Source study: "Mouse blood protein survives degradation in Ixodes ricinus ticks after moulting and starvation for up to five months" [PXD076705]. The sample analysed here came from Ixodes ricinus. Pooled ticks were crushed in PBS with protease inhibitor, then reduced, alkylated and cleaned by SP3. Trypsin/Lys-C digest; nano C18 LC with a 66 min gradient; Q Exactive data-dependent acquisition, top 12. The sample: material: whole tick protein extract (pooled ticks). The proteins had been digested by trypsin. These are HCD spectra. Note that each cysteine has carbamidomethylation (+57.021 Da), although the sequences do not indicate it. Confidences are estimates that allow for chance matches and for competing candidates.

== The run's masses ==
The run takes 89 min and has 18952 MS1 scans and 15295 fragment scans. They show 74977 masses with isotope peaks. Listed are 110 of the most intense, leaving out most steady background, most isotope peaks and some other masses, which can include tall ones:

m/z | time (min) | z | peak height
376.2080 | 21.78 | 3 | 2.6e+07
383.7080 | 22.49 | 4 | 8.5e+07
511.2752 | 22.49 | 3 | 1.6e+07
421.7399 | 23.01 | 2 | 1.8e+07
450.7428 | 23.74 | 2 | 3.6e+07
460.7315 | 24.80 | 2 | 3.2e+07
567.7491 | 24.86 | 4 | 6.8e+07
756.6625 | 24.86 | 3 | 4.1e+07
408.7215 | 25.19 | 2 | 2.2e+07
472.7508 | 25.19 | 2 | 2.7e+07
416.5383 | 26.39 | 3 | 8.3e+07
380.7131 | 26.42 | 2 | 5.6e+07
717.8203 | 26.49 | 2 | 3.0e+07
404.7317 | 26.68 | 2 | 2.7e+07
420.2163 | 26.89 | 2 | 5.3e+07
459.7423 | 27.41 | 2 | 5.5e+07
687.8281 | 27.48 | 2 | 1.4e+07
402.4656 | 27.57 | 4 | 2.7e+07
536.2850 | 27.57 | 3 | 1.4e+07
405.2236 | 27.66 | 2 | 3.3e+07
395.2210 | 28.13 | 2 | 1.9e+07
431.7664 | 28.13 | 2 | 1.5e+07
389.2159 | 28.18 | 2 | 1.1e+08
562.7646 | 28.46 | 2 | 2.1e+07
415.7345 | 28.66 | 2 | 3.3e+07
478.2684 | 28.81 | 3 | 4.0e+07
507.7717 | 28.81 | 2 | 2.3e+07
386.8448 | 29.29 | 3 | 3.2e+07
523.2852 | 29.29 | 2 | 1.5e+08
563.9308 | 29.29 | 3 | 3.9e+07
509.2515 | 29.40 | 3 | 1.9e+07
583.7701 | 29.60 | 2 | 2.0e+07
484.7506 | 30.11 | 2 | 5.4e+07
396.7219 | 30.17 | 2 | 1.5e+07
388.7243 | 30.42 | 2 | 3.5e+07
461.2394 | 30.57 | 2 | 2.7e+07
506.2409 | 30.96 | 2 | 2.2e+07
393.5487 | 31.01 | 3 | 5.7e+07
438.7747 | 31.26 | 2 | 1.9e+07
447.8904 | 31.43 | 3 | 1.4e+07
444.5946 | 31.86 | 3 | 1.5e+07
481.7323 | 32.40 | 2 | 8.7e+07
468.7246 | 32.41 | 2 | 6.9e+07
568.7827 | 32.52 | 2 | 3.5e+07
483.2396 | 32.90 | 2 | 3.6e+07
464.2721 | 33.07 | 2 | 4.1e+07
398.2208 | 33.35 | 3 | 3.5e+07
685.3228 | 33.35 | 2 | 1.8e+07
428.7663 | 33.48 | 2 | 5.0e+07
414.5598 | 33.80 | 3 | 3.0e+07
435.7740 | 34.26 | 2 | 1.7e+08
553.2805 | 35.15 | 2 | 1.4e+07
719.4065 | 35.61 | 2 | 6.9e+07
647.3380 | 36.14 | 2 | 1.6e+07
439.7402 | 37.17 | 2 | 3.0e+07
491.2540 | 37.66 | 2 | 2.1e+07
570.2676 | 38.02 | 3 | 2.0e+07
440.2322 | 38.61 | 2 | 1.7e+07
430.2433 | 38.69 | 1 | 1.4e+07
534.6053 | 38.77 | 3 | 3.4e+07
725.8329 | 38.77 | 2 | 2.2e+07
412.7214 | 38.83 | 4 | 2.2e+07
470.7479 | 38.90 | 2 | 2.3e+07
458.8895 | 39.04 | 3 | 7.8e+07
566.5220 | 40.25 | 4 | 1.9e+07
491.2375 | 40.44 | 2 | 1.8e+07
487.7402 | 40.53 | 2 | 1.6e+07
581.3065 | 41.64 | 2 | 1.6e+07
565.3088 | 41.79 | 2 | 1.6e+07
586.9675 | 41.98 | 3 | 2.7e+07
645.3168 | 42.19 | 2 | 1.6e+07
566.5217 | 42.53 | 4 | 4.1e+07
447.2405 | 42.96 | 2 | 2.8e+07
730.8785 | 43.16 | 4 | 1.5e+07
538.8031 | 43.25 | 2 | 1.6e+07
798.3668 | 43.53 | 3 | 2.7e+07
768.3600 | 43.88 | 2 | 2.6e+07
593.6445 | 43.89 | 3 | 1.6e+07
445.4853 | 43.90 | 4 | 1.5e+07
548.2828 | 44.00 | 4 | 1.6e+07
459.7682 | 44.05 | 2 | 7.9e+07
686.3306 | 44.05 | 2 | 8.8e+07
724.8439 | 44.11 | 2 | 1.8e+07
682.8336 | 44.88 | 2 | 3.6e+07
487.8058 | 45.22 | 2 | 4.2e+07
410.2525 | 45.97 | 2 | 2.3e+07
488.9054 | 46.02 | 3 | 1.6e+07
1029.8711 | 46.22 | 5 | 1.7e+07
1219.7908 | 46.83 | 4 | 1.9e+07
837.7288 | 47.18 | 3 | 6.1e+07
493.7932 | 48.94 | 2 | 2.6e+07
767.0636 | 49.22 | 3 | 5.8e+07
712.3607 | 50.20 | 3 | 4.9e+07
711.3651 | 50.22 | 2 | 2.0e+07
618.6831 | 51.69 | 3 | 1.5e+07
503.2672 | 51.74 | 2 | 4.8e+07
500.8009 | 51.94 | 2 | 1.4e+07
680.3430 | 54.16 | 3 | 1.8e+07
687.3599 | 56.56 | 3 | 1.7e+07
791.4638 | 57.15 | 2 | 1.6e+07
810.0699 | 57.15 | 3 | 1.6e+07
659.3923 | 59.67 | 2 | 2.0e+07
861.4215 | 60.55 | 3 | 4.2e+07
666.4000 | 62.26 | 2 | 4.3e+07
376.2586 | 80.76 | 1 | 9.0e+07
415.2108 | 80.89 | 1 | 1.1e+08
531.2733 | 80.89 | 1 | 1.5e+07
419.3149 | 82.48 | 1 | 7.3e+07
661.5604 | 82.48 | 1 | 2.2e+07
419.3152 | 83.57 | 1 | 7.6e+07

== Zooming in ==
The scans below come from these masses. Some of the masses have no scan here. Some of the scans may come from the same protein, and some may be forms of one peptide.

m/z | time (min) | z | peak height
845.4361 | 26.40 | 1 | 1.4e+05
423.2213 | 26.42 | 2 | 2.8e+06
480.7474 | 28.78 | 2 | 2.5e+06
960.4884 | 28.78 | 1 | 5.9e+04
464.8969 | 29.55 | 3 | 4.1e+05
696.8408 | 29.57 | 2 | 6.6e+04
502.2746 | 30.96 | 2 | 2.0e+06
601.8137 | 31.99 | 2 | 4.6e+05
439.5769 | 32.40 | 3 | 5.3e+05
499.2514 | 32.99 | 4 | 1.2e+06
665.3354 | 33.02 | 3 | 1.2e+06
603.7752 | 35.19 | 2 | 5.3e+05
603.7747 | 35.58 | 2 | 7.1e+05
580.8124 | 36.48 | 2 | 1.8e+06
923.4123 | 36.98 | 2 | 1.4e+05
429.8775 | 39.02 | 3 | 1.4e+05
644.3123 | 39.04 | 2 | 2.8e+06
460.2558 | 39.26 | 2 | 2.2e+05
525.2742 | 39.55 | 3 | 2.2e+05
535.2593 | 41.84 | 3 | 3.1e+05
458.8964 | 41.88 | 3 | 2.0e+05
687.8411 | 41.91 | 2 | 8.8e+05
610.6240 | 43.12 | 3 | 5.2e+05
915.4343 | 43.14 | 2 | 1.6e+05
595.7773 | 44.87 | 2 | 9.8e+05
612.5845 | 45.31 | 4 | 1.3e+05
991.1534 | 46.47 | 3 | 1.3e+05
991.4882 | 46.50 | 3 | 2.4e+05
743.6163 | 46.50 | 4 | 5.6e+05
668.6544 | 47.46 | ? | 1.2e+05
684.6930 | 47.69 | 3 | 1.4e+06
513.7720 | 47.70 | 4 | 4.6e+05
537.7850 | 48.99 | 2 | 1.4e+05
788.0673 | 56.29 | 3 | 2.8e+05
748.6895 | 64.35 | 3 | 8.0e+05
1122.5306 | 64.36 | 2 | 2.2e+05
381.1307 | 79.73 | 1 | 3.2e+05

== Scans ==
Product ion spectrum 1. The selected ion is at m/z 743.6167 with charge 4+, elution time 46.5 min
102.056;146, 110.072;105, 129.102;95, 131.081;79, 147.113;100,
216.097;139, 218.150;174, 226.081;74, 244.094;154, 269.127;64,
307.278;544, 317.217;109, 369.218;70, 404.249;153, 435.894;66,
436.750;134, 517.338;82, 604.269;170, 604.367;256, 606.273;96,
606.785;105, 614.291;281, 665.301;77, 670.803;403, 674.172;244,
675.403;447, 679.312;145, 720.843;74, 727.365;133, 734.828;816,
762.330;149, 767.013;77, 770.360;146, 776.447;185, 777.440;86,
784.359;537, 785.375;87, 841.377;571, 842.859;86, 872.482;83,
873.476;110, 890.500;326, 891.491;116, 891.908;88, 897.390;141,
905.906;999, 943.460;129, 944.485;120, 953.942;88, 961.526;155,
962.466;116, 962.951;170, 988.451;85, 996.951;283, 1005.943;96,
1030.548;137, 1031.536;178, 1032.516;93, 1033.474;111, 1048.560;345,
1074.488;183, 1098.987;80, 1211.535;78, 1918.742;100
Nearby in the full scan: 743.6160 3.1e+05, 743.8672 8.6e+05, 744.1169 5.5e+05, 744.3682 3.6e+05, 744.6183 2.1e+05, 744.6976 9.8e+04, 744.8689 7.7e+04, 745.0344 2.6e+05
Putative peptide: RAGEAELSEMHEQVNELSANTASLSVAK (near certain, 99%)
Explained peaks: immonium E at 102.056, immonium H at 110.072, y1-H2O at 129.102, y1 at 147.113, int(NT) at 216.097, y2 at 218.150, int(NE-H2O) at 226.081, int(NE) at 244.094, y3 at 317.217, y4 at 404.249, y9-H2O^2 at 436.750, y5 at 517.338, b16^3 at 604.269, y6 at 604.367, b11^2 at 606.273, b6 at 614.291, b12^2 at 670.803, y7 at 675.403, b7 at 727.365, b13^2 at 734.828, y8 at 776.447, b14^2 at 784.359, b15^2 at 841.377, y9-H2O at 872.482, y9-NH3 at 873.476, y9 at 890.500, b16-NH3^2 at 897.390, b16^2 at 905.906, b9 at 943.460, b17-NH3^2 at 953.942, y10 at 961.526, b17^2 at 962.466, b18-H2O^2 at 996.951, y11-H2O at 1030.548, y11-NH3 at 1031.536, y11 at 1048.560, b10 at 1074.488, b11 at 1211.535

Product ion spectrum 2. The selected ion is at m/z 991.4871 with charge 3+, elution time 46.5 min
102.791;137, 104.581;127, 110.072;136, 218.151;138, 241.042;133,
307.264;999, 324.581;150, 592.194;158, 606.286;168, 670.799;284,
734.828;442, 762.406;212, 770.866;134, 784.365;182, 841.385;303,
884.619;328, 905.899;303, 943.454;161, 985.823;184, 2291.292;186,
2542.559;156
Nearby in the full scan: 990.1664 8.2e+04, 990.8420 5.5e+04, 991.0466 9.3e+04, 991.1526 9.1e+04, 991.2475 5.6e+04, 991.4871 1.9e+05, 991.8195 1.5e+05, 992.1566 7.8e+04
Putative peptide: RAGEAELSEMHEQVNELSANTASLSVAK at M+1 (very likely, 90%)
Explained peaks: immonium H at 110.072, y2 at 218.151, b11^2 at 606.286, b12^2 at 670.799, b13^2 at 734.828, b14^2 at 784.365, b15^2 at 841.385, b16^2 at 905.899, b9 at 943.454

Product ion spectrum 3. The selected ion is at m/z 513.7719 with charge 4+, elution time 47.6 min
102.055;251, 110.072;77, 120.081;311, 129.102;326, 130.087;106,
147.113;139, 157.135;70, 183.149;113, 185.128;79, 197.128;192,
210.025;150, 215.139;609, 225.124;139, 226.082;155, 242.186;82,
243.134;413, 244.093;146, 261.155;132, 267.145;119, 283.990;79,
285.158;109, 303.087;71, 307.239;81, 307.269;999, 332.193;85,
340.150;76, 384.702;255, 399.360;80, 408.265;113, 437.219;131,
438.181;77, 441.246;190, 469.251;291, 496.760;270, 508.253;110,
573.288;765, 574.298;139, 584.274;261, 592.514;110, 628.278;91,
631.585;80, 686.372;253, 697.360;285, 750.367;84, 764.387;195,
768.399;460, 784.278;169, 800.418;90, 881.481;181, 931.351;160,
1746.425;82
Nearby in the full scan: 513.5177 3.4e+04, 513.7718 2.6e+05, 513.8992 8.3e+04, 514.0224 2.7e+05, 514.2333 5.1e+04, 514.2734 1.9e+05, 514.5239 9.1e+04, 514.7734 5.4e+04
Putative peptide: KLESDINELEIALDHANK (near certain, 99%)
Explained peaks: immonium E at 102.055, immonium H at 110.072, y1-H2O at 129.102, y1-NH3 at 130.087, y1 at 147.113, int(IA-CO) at 157.135, int(IA) at 185.128, int(LE-CO) at 215.139, int(LE-H2O) at 225.124, int(NE-H2O) at 226.082, b2 at 242.186, int(LE) at 243.134, int(NE) at 244.093, y2 at 261.155, y3 at 332.193, y7^2 at 384.702, y8^2 at 441.246, y4 at 469.251, y9-H2O^2 at 496.760, b5 at 573.288, b15^3 at 574.298, y5 at 584.274, b6 at 686.372, y6 at 697.360, y7 at 768.399, b7 at 800.418, y8 at 881.481

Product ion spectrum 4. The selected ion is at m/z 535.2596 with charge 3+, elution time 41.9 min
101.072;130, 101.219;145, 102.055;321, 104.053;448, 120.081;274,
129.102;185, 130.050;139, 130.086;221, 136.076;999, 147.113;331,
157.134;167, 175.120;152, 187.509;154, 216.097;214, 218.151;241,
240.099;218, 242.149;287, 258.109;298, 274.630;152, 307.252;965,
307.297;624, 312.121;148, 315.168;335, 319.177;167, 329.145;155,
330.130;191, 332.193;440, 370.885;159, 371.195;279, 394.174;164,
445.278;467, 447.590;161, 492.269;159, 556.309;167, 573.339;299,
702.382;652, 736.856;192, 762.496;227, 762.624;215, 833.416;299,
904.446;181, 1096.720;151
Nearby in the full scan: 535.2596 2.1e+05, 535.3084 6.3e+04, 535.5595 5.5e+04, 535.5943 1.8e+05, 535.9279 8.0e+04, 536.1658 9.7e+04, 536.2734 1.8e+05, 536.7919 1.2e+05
Putative peptide: LQEAEEAMEQLNAK (near certain, 99%)
Explained peaks: immonium Q at 101.072, immonium E at 102.055, immonium M at 104.053, y1-H2O at 129.102, y1-NH3 at 130.086, y1 at 147.113, y2 at 218.151, b2 at 242.149, int(EAE-H2O) at 312.121, y3-NH3 at 315.168, int(QEA) at 329.145, int(EAE) at 330.130, y3 at 332.193, b3 at 371.195, y4 at 445.278, y5-NH3 at 556.309, y5 at 573.339, y6 at 702.382, y7 at 833.416, y8 at 904.446

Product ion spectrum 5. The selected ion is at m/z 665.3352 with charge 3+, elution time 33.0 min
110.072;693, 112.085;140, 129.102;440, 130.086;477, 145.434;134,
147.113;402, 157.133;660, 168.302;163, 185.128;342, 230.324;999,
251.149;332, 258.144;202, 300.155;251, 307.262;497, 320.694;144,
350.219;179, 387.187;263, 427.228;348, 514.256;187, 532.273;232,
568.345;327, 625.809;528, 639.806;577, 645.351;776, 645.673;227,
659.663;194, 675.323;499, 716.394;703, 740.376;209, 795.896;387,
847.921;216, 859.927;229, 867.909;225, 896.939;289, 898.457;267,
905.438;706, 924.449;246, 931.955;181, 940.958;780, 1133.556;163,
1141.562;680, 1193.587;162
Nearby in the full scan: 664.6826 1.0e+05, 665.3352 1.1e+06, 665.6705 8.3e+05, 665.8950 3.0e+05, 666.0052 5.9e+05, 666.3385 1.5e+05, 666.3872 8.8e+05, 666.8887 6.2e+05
Putative peptide: LADELRAEQDHALQQEK (near certain, 99%)
Explained peaks: immonium H at 110.072, immonium R-NH3 at 112.085, y1-H2O at 129.102, y1-NH3 at 130.086, y1 at 147.113, a2 at 157.133, b2 at 185.128, y2-H2O at 258.144, b3 at 300.155, y3-NH3 at 387.187, y7^2 at 427.228, y4-H2O at 514.256, y4 at 532.273, b11^2 at 639.806, y5 at 645.351, parent-NH3^3 at 659.663, b12^2 at 675.323, y6 at 716.394, b14^2 at 795.896, y14^2 at 847.921, b15^2 at 859.927, b8 at 898.457, y15^2 at 905.438, b16^2 at 924.449, y16-H2O^2 at 931.955, y16^2 at 940.958

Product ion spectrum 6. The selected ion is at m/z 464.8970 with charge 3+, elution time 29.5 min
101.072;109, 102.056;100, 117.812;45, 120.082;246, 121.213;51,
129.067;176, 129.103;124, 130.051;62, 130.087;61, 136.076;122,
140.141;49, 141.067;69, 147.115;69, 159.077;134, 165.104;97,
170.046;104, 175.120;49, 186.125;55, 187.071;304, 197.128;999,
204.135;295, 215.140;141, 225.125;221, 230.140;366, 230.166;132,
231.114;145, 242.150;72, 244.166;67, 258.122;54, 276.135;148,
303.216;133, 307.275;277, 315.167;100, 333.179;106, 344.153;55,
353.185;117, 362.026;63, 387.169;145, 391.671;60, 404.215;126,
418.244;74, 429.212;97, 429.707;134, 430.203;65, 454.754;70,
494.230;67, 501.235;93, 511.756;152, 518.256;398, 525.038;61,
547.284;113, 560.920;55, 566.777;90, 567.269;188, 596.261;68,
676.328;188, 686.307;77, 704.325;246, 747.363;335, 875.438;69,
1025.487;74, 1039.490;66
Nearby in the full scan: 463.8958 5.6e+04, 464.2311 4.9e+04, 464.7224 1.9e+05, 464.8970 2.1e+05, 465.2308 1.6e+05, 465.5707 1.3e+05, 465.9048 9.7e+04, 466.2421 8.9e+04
Putative peptide: ELQFQAEEDRK (near certain, 99%)
Explained peaks: immonium Q at 101.072, a1 at 102.056, immonium F at 120.082, y1-H2O at 129.103, y1-NH3 at 130.087, y1 at 147.115, a2 at 215.140, b2-H2O at 225.125, y2 at 303.216, b3-H2O at 353.185, y3 at 418.244, y7-H2O^2 at 429.212, y7-NH3^2 at 429.707, b4-NH3 at 501.235, y8^2 at 511.756, b4 at 518.256, y4 at 547.284, y9-H2O^2 at 566.777, y9-NH3^2 at 567.269, y5 at 676.328, y6 at 747.363, y7 at 875.438

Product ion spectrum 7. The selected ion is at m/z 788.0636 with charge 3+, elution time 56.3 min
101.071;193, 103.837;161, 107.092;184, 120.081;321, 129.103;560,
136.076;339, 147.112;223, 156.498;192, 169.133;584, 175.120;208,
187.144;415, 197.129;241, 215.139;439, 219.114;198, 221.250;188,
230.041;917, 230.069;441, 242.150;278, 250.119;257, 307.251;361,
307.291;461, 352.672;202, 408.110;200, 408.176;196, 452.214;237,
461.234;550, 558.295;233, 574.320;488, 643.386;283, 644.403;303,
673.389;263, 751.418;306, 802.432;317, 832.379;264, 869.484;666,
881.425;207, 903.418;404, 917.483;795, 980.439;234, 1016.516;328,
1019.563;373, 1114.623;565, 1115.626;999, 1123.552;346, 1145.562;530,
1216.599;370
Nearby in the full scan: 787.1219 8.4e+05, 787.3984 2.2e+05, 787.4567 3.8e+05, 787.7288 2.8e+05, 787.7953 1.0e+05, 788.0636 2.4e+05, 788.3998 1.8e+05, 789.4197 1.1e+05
Putative peptide: KLEGEM(ox)QALQADLDEVLNEAK at M+2 (near certain, 99%)
Explained peaks: immonium Q at 101.071, y1-H2O at 129.103, y1 at 147.112, b6^2 at 352.672, b7-NH3^2 at 408.176, b8^2 at 452.214, y4 at 461.234, y5 at 574.320, y6 at 673.389, y7 at 802.432, b7 at 832.379, b8 at 903.418, b9 at 1016.516, y10 at 1145.562, y11 at 1216.599

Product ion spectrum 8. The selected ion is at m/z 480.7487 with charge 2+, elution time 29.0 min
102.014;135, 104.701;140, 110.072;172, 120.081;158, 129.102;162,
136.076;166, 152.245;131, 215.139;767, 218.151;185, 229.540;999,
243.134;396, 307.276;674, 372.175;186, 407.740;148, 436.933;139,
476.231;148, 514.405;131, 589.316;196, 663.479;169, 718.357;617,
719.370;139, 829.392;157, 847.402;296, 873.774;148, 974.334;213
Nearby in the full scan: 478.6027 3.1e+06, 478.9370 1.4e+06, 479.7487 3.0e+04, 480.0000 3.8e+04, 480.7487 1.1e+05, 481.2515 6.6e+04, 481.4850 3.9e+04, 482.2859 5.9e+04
Putative peptide: LEELEEAK (near certain, 99%)
Explained peaks: y1-H2O at 129.102, a2 at 215.139, y2 at 218.151, b2 at 243.134, b3 at 372.175, y4 at 476.231, y5 at 589.316, y6 at 718.357, y7-H2O at 829.392, y7 at 847.402

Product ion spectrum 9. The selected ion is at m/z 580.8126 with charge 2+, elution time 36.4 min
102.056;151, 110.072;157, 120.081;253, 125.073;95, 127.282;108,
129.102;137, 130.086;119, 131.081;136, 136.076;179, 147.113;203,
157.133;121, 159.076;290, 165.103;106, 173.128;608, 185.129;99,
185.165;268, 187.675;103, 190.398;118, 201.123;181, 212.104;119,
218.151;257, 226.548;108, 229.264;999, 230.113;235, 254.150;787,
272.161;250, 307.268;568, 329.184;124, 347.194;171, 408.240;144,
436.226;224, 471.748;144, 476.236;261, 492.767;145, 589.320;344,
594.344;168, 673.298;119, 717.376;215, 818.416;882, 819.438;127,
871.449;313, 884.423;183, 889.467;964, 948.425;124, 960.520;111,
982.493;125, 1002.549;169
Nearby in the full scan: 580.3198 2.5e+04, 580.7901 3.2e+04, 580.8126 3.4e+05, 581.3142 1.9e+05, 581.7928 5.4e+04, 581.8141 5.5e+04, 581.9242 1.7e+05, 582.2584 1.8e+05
Putative peptide: ASLATQLEEAK (near certain, 99%)
Explained peaks: immonium E at 102.056, y1-H2O at 129.102, y1-NH3 at 130.086, a2 at 131.081, y1 at 147.113, int(LA-CO) at 157.133, b2 at 159.076, int(LA) at 185.129, y2-NH3 at 201.123, int(TQ-H2O) at 212.104, y2 at 218.151, int(TQ) at 230.113, b3-H2O at 254.150, b3 at 272.161, y3-H2O at 329.184, y3 at 347.194, y8-H2O^2 at 436.226, y4 at 476.236, y9-H2O^2 at 492.767, y5 at 589.320, y6 at 717.376, y7 at 818.416, y8-H2O at 871.449, y8 at 889.467, y9 at 1002.549

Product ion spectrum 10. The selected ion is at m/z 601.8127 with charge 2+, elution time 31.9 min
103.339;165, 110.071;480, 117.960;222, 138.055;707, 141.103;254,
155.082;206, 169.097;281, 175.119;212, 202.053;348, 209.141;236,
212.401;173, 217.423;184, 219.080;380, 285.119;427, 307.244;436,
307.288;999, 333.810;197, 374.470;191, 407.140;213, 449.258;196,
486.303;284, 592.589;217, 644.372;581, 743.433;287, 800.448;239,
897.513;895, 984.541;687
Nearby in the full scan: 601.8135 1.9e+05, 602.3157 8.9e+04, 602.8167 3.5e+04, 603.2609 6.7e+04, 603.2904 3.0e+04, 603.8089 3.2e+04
Putative peptide: AM(ox)SPGVGTPLRT (near certain, 99%)
Explained peaks: b2-CH4SO at 155.082, b2 at 219.080, y9^2 at 449.258, y4 at 486.303, y6 at 644.372, y7 at 743.433, y8 at 800.448, y9 at 897.513, y10 at 984.541

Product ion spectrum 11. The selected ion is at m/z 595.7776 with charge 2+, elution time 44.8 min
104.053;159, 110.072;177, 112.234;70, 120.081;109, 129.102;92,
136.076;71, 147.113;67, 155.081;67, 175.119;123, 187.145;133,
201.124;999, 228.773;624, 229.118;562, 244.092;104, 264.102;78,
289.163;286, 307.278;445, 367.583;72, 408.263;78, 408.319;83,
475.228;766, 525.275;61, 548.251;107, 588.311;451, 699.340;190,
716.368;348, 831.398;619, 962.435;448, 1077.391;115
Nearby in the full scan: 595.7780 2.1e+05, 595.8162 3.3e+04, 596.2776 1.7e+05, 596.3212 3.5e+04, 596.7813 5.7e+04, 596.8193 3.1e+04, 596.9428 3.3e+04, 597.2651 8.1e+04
Putative peptide: DLMDQLGEGGR (near certain, 99%)
Explained peaks: immonium M at 104.053, y1 at 175.119, a2 at 201.124, b2 at 229.118, int(DQ) at 244.092, y3 at 289.163, y5 at 475.228, y6 at 588.311, y7-NH3 at 699.340, y7 at 716.368, y8 at 831.398, y9 at 962.435

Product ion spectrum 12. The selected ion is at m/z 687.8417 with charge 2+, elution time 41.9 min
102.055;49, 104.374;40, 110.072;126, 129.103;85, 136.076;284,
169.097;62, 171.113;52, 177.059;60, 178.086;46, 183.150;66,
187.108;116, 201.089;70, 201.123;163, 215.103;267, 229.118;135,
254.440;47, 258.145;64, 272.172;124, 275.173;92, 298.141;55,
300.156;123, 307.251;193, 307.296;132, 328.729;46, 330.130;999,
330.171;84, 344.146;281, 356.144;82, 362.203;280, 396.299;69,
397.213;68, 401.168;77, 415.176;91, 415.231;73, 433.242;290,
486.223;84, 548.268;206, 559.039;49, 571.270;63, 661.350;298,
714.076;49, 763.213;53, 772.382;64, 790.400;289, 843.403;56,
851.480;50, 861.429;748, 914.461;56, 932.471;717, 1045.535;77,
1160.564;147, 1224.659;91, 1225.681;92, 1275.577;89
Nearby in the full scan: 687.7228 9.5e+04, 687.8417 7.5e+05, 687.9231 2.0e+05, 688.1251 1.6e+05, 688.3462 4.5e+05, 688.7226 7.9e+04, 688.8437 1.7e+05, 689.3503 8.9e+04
Putative peptide: VDDLAAELDASQK (near certain, 99%)
Explained peaks: immonium E at 102.055, y1-H2O at 129.103, a2 at 187.108, int(AE) at 201.089, int(DL-CO) at 201.123, b2 at 215.103, int(DL) at 229.118, y2-NH3 at 258.145, y2 at 275.173, int(DLA) at 300.156, b3 at 330.130, int(DDL) at 344.146, y3 at 362.203, y4-H2O at 415.231, y4 at 433.242, y5 at 548.268, y6 at 661.350, y7-H2O at 772.382, y7 at 790.400, y8 at 861.429, y9-H2O at 914.461, y9 at 932.471, y10 at 1045.535, y11 at 1160.564

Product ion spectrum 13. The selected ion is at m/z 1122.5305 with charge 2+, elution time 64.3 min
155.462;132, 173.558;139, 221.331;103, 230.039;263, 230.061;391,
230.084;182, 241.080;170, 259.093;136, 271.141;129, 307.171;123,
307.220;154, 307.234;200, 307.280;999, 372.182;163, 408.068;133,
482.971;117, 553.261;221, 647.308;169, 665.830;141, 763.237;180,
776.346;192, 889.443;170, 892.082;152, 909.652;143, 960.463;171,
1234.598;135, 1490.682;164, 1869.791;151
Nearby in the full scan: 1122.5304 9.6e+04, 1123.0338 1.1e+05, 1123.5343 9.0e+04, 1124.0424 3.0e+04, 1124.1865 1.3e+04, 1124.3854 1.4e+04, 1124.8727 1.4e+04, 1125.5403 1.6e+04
Putative peptide: EELQAALEEAEAALEQEENK (very likely, 90%)
Explained peaks: b2-H2O at 241.080, b2 at 259.093, int(QAA) at 271.141, b3 at 372.182, b5-H2O at 553.261, y5 at 647.308, y6 at 776.346, y7 at 889.443, y8 at 960.463

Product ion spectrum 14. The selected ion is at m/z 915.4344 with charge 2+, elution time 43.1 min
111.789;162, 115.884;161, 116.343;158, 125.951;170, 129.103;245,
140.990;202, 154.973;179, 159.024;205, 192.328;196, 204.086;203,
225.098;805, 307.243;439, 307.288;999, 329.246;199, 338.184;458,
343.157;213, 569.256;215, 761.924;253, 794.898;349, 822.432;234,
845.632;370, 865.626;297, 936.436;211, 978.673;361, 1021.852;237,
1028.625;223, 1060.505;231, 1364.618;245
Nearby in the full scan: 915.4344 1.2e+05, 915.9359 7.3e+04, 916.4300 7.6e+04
Putative peptide: SHLQGELEDMSIEVDK (very likely, 90%)
Explained peaks: y1-H2O at 129.103, b2 at 225.098, b3 at 338.184, y8 at 936.436, y12 at 1364.618

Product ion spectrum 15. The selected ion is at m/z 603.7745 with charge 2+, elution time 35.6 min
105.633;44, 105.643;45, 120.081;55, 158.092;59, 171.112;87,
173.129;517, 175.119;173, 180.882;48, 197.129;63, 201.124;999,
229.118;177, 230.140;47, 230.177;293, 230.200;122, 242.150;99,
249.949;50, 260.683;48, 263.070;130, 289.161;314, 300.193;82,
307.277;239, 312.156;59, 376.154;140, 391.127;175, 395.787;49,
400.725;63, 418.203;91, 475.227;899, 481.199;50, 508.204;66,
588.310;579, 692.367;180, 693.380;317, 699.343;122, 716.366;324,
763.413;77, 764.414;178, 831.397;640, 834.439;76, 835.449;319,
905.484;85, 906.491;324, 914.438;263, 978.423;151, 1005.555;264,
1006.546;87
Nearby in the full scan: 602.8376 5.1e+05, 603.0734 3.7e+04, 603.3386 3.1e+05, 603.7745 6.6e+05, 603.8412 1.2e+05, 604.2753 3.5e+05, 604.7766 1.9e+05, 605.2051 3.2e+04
Relative to scan 11, this peptide measures about 15.99 Da heavier. Shared peaks include scan 11's b2, y1, y3, y5, y6, y7 and y8. Shifted by that mass: that scan's y9 to 978.423.
Putative peptide: DLM(ox)DQLGEGGR (near certain, 99%)
Explained peaks: y1-NH3 at 158.092, int(LG) at 171.112, y1 at 175.119, a2 at 201.124, b2 at 229.118, int(QL) at 242.150, int(M(ox)D) at 263.070, y3 at 289.161, b3-CH4SO at 312.156, b3 at 376.154, int(M(ox)DQ) at 391.127, y4 at 418.203, y5 at 475.227, y9-NH3^2 at 481.199, y6 at 588.310, y7-NH3 at 699.343, y7 at 716.366, y8 at 831.397, y9-CH4SO at 914.438, y9 at 978.423

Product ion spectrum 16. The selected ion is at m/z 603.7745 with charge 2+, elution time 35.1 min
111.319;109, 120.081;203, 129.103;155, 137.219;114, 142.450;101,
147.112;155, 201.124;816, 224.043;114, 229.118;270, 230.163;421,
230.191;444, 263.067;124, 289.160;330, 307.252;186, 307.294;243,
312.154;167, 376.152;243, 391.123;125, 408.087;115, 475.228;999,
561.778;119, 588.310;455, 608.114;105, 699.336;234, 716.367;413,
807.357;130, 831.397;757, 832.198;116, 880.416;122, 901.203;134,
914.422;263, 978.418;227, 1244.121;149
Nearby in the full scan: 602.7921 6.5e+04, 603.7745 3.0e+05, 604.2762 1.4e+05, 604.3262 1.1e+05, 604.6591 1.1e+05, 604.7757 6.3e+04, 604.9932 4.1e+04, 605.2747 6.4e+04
Same precursor as scan 15 and at about the same time. Recurring here: that scan's b2, b3, y3, y5, y6, y7, y8 and y9.
Putative peptide: DLM(ox)DQLGEGGR (near certain, 99%)
Explained peaks: a2 at 201.124, b2 at 229.118, y3 at 289.160, b3-CH4SO at 312.154, b3 at 376.152, y5 at 475.228, y6 at 588.310, y7-NH3 at 699.336, y7 at 716.367, y8 at 831.397, y9 at 978.418

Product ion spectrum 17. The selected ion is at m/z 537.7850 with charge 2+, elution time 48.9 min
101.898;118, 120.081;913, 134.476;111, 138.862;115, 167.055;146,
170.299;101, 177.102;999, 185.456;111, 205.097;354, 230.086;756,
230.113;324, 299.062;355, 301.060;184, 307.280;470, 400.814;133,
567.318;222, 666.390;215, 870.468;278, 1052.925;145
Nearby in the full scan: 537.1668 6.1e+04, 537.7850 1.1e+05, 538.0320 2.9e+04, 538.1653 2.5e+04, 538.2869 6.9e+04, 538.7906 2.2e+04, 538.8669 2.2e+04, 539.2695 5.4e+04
Putative peptide: GFGFVTFTAK (very likely, 90%)
Explained peaks: immonium F at 120.081, a2 at 177.102, b2 at 205.097, y5 at 567.318, y6 at 666.390, y8 at 870.468

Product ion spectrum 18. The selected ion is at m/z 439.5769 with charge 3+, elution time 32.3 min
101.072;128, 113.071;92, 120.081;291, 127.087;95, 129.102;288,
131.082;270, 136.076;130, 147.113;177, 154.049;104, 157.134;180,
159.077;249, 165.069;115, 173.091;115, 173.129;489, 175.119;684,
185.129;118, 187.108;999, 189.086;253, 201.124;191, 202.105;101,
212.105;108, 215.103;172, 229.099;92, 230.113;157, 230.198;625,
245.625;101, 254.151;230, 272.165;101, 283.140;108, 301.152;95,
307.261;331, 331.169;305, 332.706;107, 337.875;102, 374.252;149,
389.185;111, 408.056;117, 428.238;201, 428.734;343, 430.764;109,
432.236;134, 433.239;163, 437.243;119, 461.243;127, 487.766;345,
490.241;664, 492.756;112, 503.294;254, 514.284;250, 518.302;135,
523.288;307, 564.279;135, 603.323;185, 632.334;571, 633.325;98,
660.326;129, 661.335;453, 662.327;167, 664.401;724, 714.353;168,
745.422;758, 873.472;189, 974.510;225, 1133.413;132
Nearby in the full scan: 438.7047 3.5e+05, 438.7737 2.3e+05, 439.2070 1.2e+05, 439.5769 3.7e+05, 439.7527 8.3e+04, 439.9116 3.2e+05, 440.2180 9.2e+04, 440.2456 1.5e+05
Against scan 9, the neutral mass is about 156.10 Da heavier. The peaks in common include scan 9's b2 and b3. Shifted by that mass: that scan's y2 to 374.252 (y3 here), y3 to 503.294 (y4 here), y4 to 632.334 (y5 here), y5 to 745.422 (y6 here), y6 to 873.472 (y7 here).
Putative peptide: ASLATQLEEAKR (near certain, 99%)
Explained peaks: immonium Q at 101.072, a2 at 131.082, b2 at 159.077, y1 at 175.119, b3-H2O at 254.151, b3 at 272.165, int(ATQ-H2O) at 283.140, int(ATQ) at 301.152, y3 at 374.252, y7-H2O^2 at 428.238, y7-NH3^2 at 428.734, y7^2 at 437.243, y8^2 at 487.766, y4 at 503.294, y9-H2O^2 at 514.284, y9^2 at 523.288, y5 at 632.334, y6 at 745.422, y7 at 873.472

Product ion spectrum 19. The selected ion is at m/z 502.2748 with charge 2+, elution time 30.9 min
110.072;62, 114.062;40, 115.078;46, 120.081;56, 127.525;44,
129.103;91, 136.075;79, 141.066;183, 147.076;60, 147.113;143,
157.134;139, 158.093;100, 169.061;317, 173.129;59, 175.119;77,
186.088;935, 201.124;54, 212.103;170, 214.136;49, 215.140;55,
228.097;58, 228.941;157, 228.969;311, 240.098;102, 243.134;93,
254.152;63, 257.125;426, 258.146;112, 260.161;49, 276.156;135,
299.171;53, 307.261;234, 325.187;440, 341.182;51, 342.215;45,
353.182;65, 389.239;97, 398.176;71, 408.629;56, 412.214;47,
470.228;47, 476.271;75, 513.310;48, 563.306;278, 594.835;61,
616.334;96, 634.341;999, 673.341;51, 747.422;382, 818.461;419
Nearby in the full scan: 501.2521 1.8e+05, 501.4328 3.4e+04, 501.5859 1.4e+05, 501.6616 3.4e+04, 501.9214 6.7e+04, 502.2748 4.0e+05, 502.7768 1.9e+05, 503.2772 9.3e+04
Putative peptide: ANALASSLEK (near certain, 99%)
Explained peaks: y1-H2O at 129.103, y1 at 147.113, a2 at 158.093, b2-NH3 at 169.061, int(SL-CO) at 173.129, b2 at 186.088, int(SL) at 201.124, int(LE-CO) at 215.140, b3-NH3 at 240.098, int(LE) at 243.134, b3 at 257.125, y2-H2O at 258.146, y2 at 276.156, int(NAL) at 299.171, b4-NH3 at 353.182, y3 at 389.239, y4 at 476.271, y5 at 563.306, y6-H2O at 616.334, y6 at 634.341, y7 at 747.422, y8 at 818.461

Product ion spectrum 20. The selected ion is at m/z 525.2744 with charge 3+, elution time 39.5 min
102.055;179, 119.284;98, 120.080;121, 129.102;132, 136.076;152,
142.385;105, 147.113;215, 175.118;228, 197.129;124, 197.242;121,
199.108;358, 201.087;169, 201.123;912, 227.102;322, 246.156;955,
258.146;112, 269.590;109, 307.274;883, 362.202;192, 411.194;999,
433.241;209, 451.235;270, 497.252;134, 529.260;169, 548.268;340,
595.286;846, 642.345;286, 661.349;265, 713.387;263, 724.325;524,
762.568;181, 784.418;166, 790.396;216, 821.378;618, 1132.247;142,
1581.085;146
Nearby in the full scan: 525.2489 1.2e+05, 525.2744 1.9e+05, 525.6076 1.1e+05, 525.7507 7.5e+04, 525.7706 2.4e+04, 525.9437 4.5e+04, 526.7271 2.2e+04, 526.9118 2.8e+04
Compared with scan 12, the neutral mass is about 199.13 Da heavier. The peaks in common include scan 12's y3, y4, y5, y6 and y7. Moved by the same mass: that scan's b3 to 529.260 (b5 here).
Putative peptide: AKVDDLAAELDASQK (near certain, 99%)
Explained peaks: immonium E at 102.055, y1-H2O at 129.102, y1 at 147.113, b4-NH3^2 at 199.108, y2-NH3 at 258.146, y3 at 362.202, y4 at 433.241, b5 at 529.260, y5 at 548.268, b6 at 642.345, y6 at 661.349, b7 at 713.387, b8 at 784.418, y7 at 790.396

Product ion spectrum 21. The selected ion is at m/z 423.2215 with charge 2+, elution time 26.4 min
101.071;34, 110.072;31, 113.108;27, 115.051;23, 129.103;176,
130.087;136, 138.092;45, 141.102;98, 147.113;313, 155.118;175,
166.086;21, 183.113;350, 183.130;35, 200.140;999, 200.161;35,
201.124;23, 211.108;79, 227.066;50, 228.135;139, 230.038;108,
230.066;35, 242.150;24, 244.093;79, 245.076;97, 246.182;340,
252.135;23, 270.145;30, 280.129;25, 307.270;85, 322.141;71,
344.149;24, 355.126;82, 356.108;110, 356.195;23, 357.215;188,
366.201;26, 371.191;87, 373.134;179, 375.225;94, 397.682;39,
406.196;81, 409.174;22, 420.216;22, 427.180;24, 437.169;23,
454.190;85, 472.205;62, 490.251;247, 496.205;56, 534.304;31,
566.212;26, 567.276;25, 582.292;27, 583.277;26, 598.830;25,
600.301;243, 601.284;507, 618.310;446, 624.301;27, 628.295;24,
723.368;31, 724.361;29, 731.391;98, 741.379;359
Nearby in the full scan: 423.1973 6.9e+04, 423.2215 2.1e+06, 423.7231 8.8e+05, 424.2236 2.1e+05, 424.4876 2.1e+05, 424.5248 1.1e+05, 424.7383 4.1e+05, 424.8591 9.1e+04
Putative peptide: NLQDEVK (near certain, 99%)
Explained peaks: immonium Q at 101.071, y1-H2O at 129.103, y1-NH3 at 130.087, y1 at 147.113, a2 at 200.140, b2-NH3 at 211.108, int(DE-H2O) at 227.066, b2 at 228.135, int(LQ) at 242.150, int(QD) at 244.093, int(DE) at 245.076, y2 at 246.182, int(QDE-H2O) at 355.126, b3 at 356.195, y3-H2O at 357.215, y6^2 at 366.201, int(QDE) at 373.134, y3 at 375.225, b4-NH3 at 454.190, int(QDEV) at 472.205, y4 at 490.251, y5-H2O at 600.301, y5-NH3 at 601.284, y5 at 618.310, y6 at 731.391

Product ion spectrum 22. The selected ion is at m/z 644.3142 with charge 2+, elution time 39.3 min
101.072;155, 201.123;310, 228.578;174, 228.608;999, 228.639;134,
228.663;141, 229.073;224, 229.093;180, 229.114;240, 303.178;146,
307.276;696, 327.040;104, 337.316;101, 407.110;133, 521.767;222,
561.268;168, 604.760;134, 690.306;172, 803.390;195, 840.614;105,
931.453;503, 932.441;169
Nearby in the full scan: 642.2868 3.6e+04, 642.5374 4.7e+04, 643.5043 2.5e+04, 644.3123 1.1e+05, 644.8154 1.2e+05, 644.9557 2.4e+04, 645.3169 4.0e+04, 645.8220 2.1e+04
Putative peptide: DLQGALEEEQR (near certain, 99%)
Explained peaks: immonium Q at 101.072, a2 at 201.123, b2 at 229.114, y2 at 303.178, y4 at 561.268, y5 at 690.306, y6 at 803.390, y8 at 931.453

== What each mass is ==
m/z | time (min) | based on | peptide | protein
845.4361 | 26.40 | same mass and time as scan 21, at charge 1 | NLQDEVK | Putative myosin class i heavy chain (A0A131Y3Q3)
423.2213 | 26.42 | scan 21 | NLQDEVK | Putative myosin class i heavy chain (A0A131Y3Q3)
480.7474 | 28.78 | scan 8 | LEELEEAK | Putative myosin class i heavy chain (A0A131Y3Q3)
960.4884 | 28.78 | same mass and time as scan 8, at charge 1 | LEELEEAK | Putative myosin class i heavy chain (A0A131Y3Q3)
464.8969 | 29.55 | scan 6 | ELQFQAEEDRK | Putative myosin class i heavy chain (A0A131Y3Q3)
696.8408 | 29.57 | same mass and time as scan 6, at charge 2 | ELQFQAEEDRK | Putative myosin class i heavy chain (A0A131Y3Q3)
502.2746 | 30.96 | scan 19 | ANALASSLEK | Putative myosin class i heavy chain (A0A131Y3Q3)
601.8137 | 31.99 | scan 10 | AM(ox)SPGVGTPLRT | Putative myosin class i heavy chain (A0A131Y3Q3)
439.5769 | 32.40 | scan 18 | ASLATQLEEAKR | Putative myosin class i heavy chain (A0A131Y3Q3)
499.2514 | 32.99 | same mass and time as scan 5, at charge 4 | LADELRAEQDHALQQEK | Putative myosin class i heavy chain (A0A131Y3Q3)
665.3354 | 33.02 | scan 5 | LADELRAEQDHALQQEK | Putative myosin class i heavy chain (A0A131Y3Q3)
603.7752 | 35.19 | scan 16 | DLM(ox)DQLGEGGR | Putative myosin class i heavy chain (A0A131Y3Q3)
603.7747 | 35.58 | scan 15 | DLM(ox)DQLGEGGR | Putative myosin class i heavy chain (A0A131Y3Q3)
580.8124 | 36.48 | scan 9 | ASLATQLEEAK | Putative myosin class i heavy chain (A0A131Y3Q3)
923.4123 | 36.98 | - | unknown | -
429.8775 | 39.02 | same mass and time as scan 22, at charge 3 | DLQGALEEEQR | Putative myosin class i heavy chain (A0A131Y3Q3)
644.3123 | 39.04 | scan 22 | DLQGALEEEQR | Putative myosin class i heavy chain (A0A131Y3Q3)
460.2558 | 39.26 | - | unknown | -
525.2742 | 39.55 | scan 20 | AKVDDLAAELDASQK | Putative myosin class i heavy chain (A0A131Y3Q3)
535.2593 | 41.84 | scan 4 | LQEAEEAMEQLNAK | Putative myosin class i heavy chain (A0A131Y3Q3)
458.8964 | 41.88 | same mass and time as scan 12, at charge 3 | VDDLAAELDASQK | Putative myosin class i heavy chain (A0A131Y3Q3)
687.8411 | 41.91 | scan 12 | VDDLAAELDASQK | Putative myosin class i heavy chain (A0A131Y3Q3)
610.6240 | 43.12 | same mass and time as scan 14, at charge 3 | SHLQGELEDMSIEVDK | Putative myosin class i heavy chain (A0A131Y3Q3)
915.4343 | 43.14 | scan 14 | SHLQGELEDMSIEVDK | Putative myosin class i heavy chain (A0A131Y3Q3)
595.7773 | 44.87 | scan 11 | DLMDQLGEGGR | Putative myosin class i heavy chain (A0A131Y3Q3)
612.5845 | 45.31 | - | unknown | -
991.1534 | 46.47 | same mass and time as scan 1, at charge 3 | RAGEAELSEMHEQVNELSANTASLSVAK | Putative myosin class i heavy chain (A0A131Y3Q3)
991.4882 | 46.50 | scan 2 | RAGEAELSEMHEQVNELSANTASLSVAK at M+1 | Putative myosin class i heavy chain (A0A131Y3Q3)
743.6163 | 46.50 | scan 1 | RAGEAELSEMHEQVNELSANTASLSVAK | Putative myosin class i heavy chain (A0A131Y3Q3)
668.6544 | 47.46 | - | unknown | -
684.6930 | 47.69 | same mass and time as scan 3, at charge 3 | KLESDINELEIALDHANK | Putative myosin class i heavy chain (A0A131Y3Q3)
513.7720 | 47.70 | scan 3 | KLESDINELEIALDHANK | Putative myosin class i heavy chain (A0A131Y3Q3)
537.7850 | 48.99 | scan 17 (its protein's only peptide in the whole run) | GFGFVTFTAK | Putative rna-binding protein musashi (A0A131XXJ5) (rests on one peptide)
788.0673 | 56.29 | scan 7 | KLEGEM(ox)QALQADLDEVLNEAK at M+2 | Putative myosin class i heavy chain (A0A131Y3Q3)
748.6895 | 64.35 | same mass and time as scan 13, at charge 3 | EELQAALEEAEAALEQEENK | Putative myosin class i heavy chain (A0A131Y3Q3)
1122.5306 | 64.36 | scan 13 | EELQAALEEAEAALEQEENK | Putative myosin class i heavy chain (A0A131Y3Q3)
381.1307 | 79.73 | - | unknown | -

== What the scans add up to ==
- Scans 1, 2, 3, 4, 5, 6, 7, 8, 9, 10, 11, 12, 13, 14, 15, 16, 18, 19, 20, 21 and 22: 18 peptides of Putative myosin class i heavy chain (A0A131Y3Q3). These scans cover residues 1301-1312, 1378-1385, 1392-1405, 1414-1439, 1453-1467, 1499-1516, 1533-1552, 1612-1629, 1647-1657, 1695-1722, 1724-1744, 1760-1776, 1844-1854 and 1928-1939 of its 1939 residues.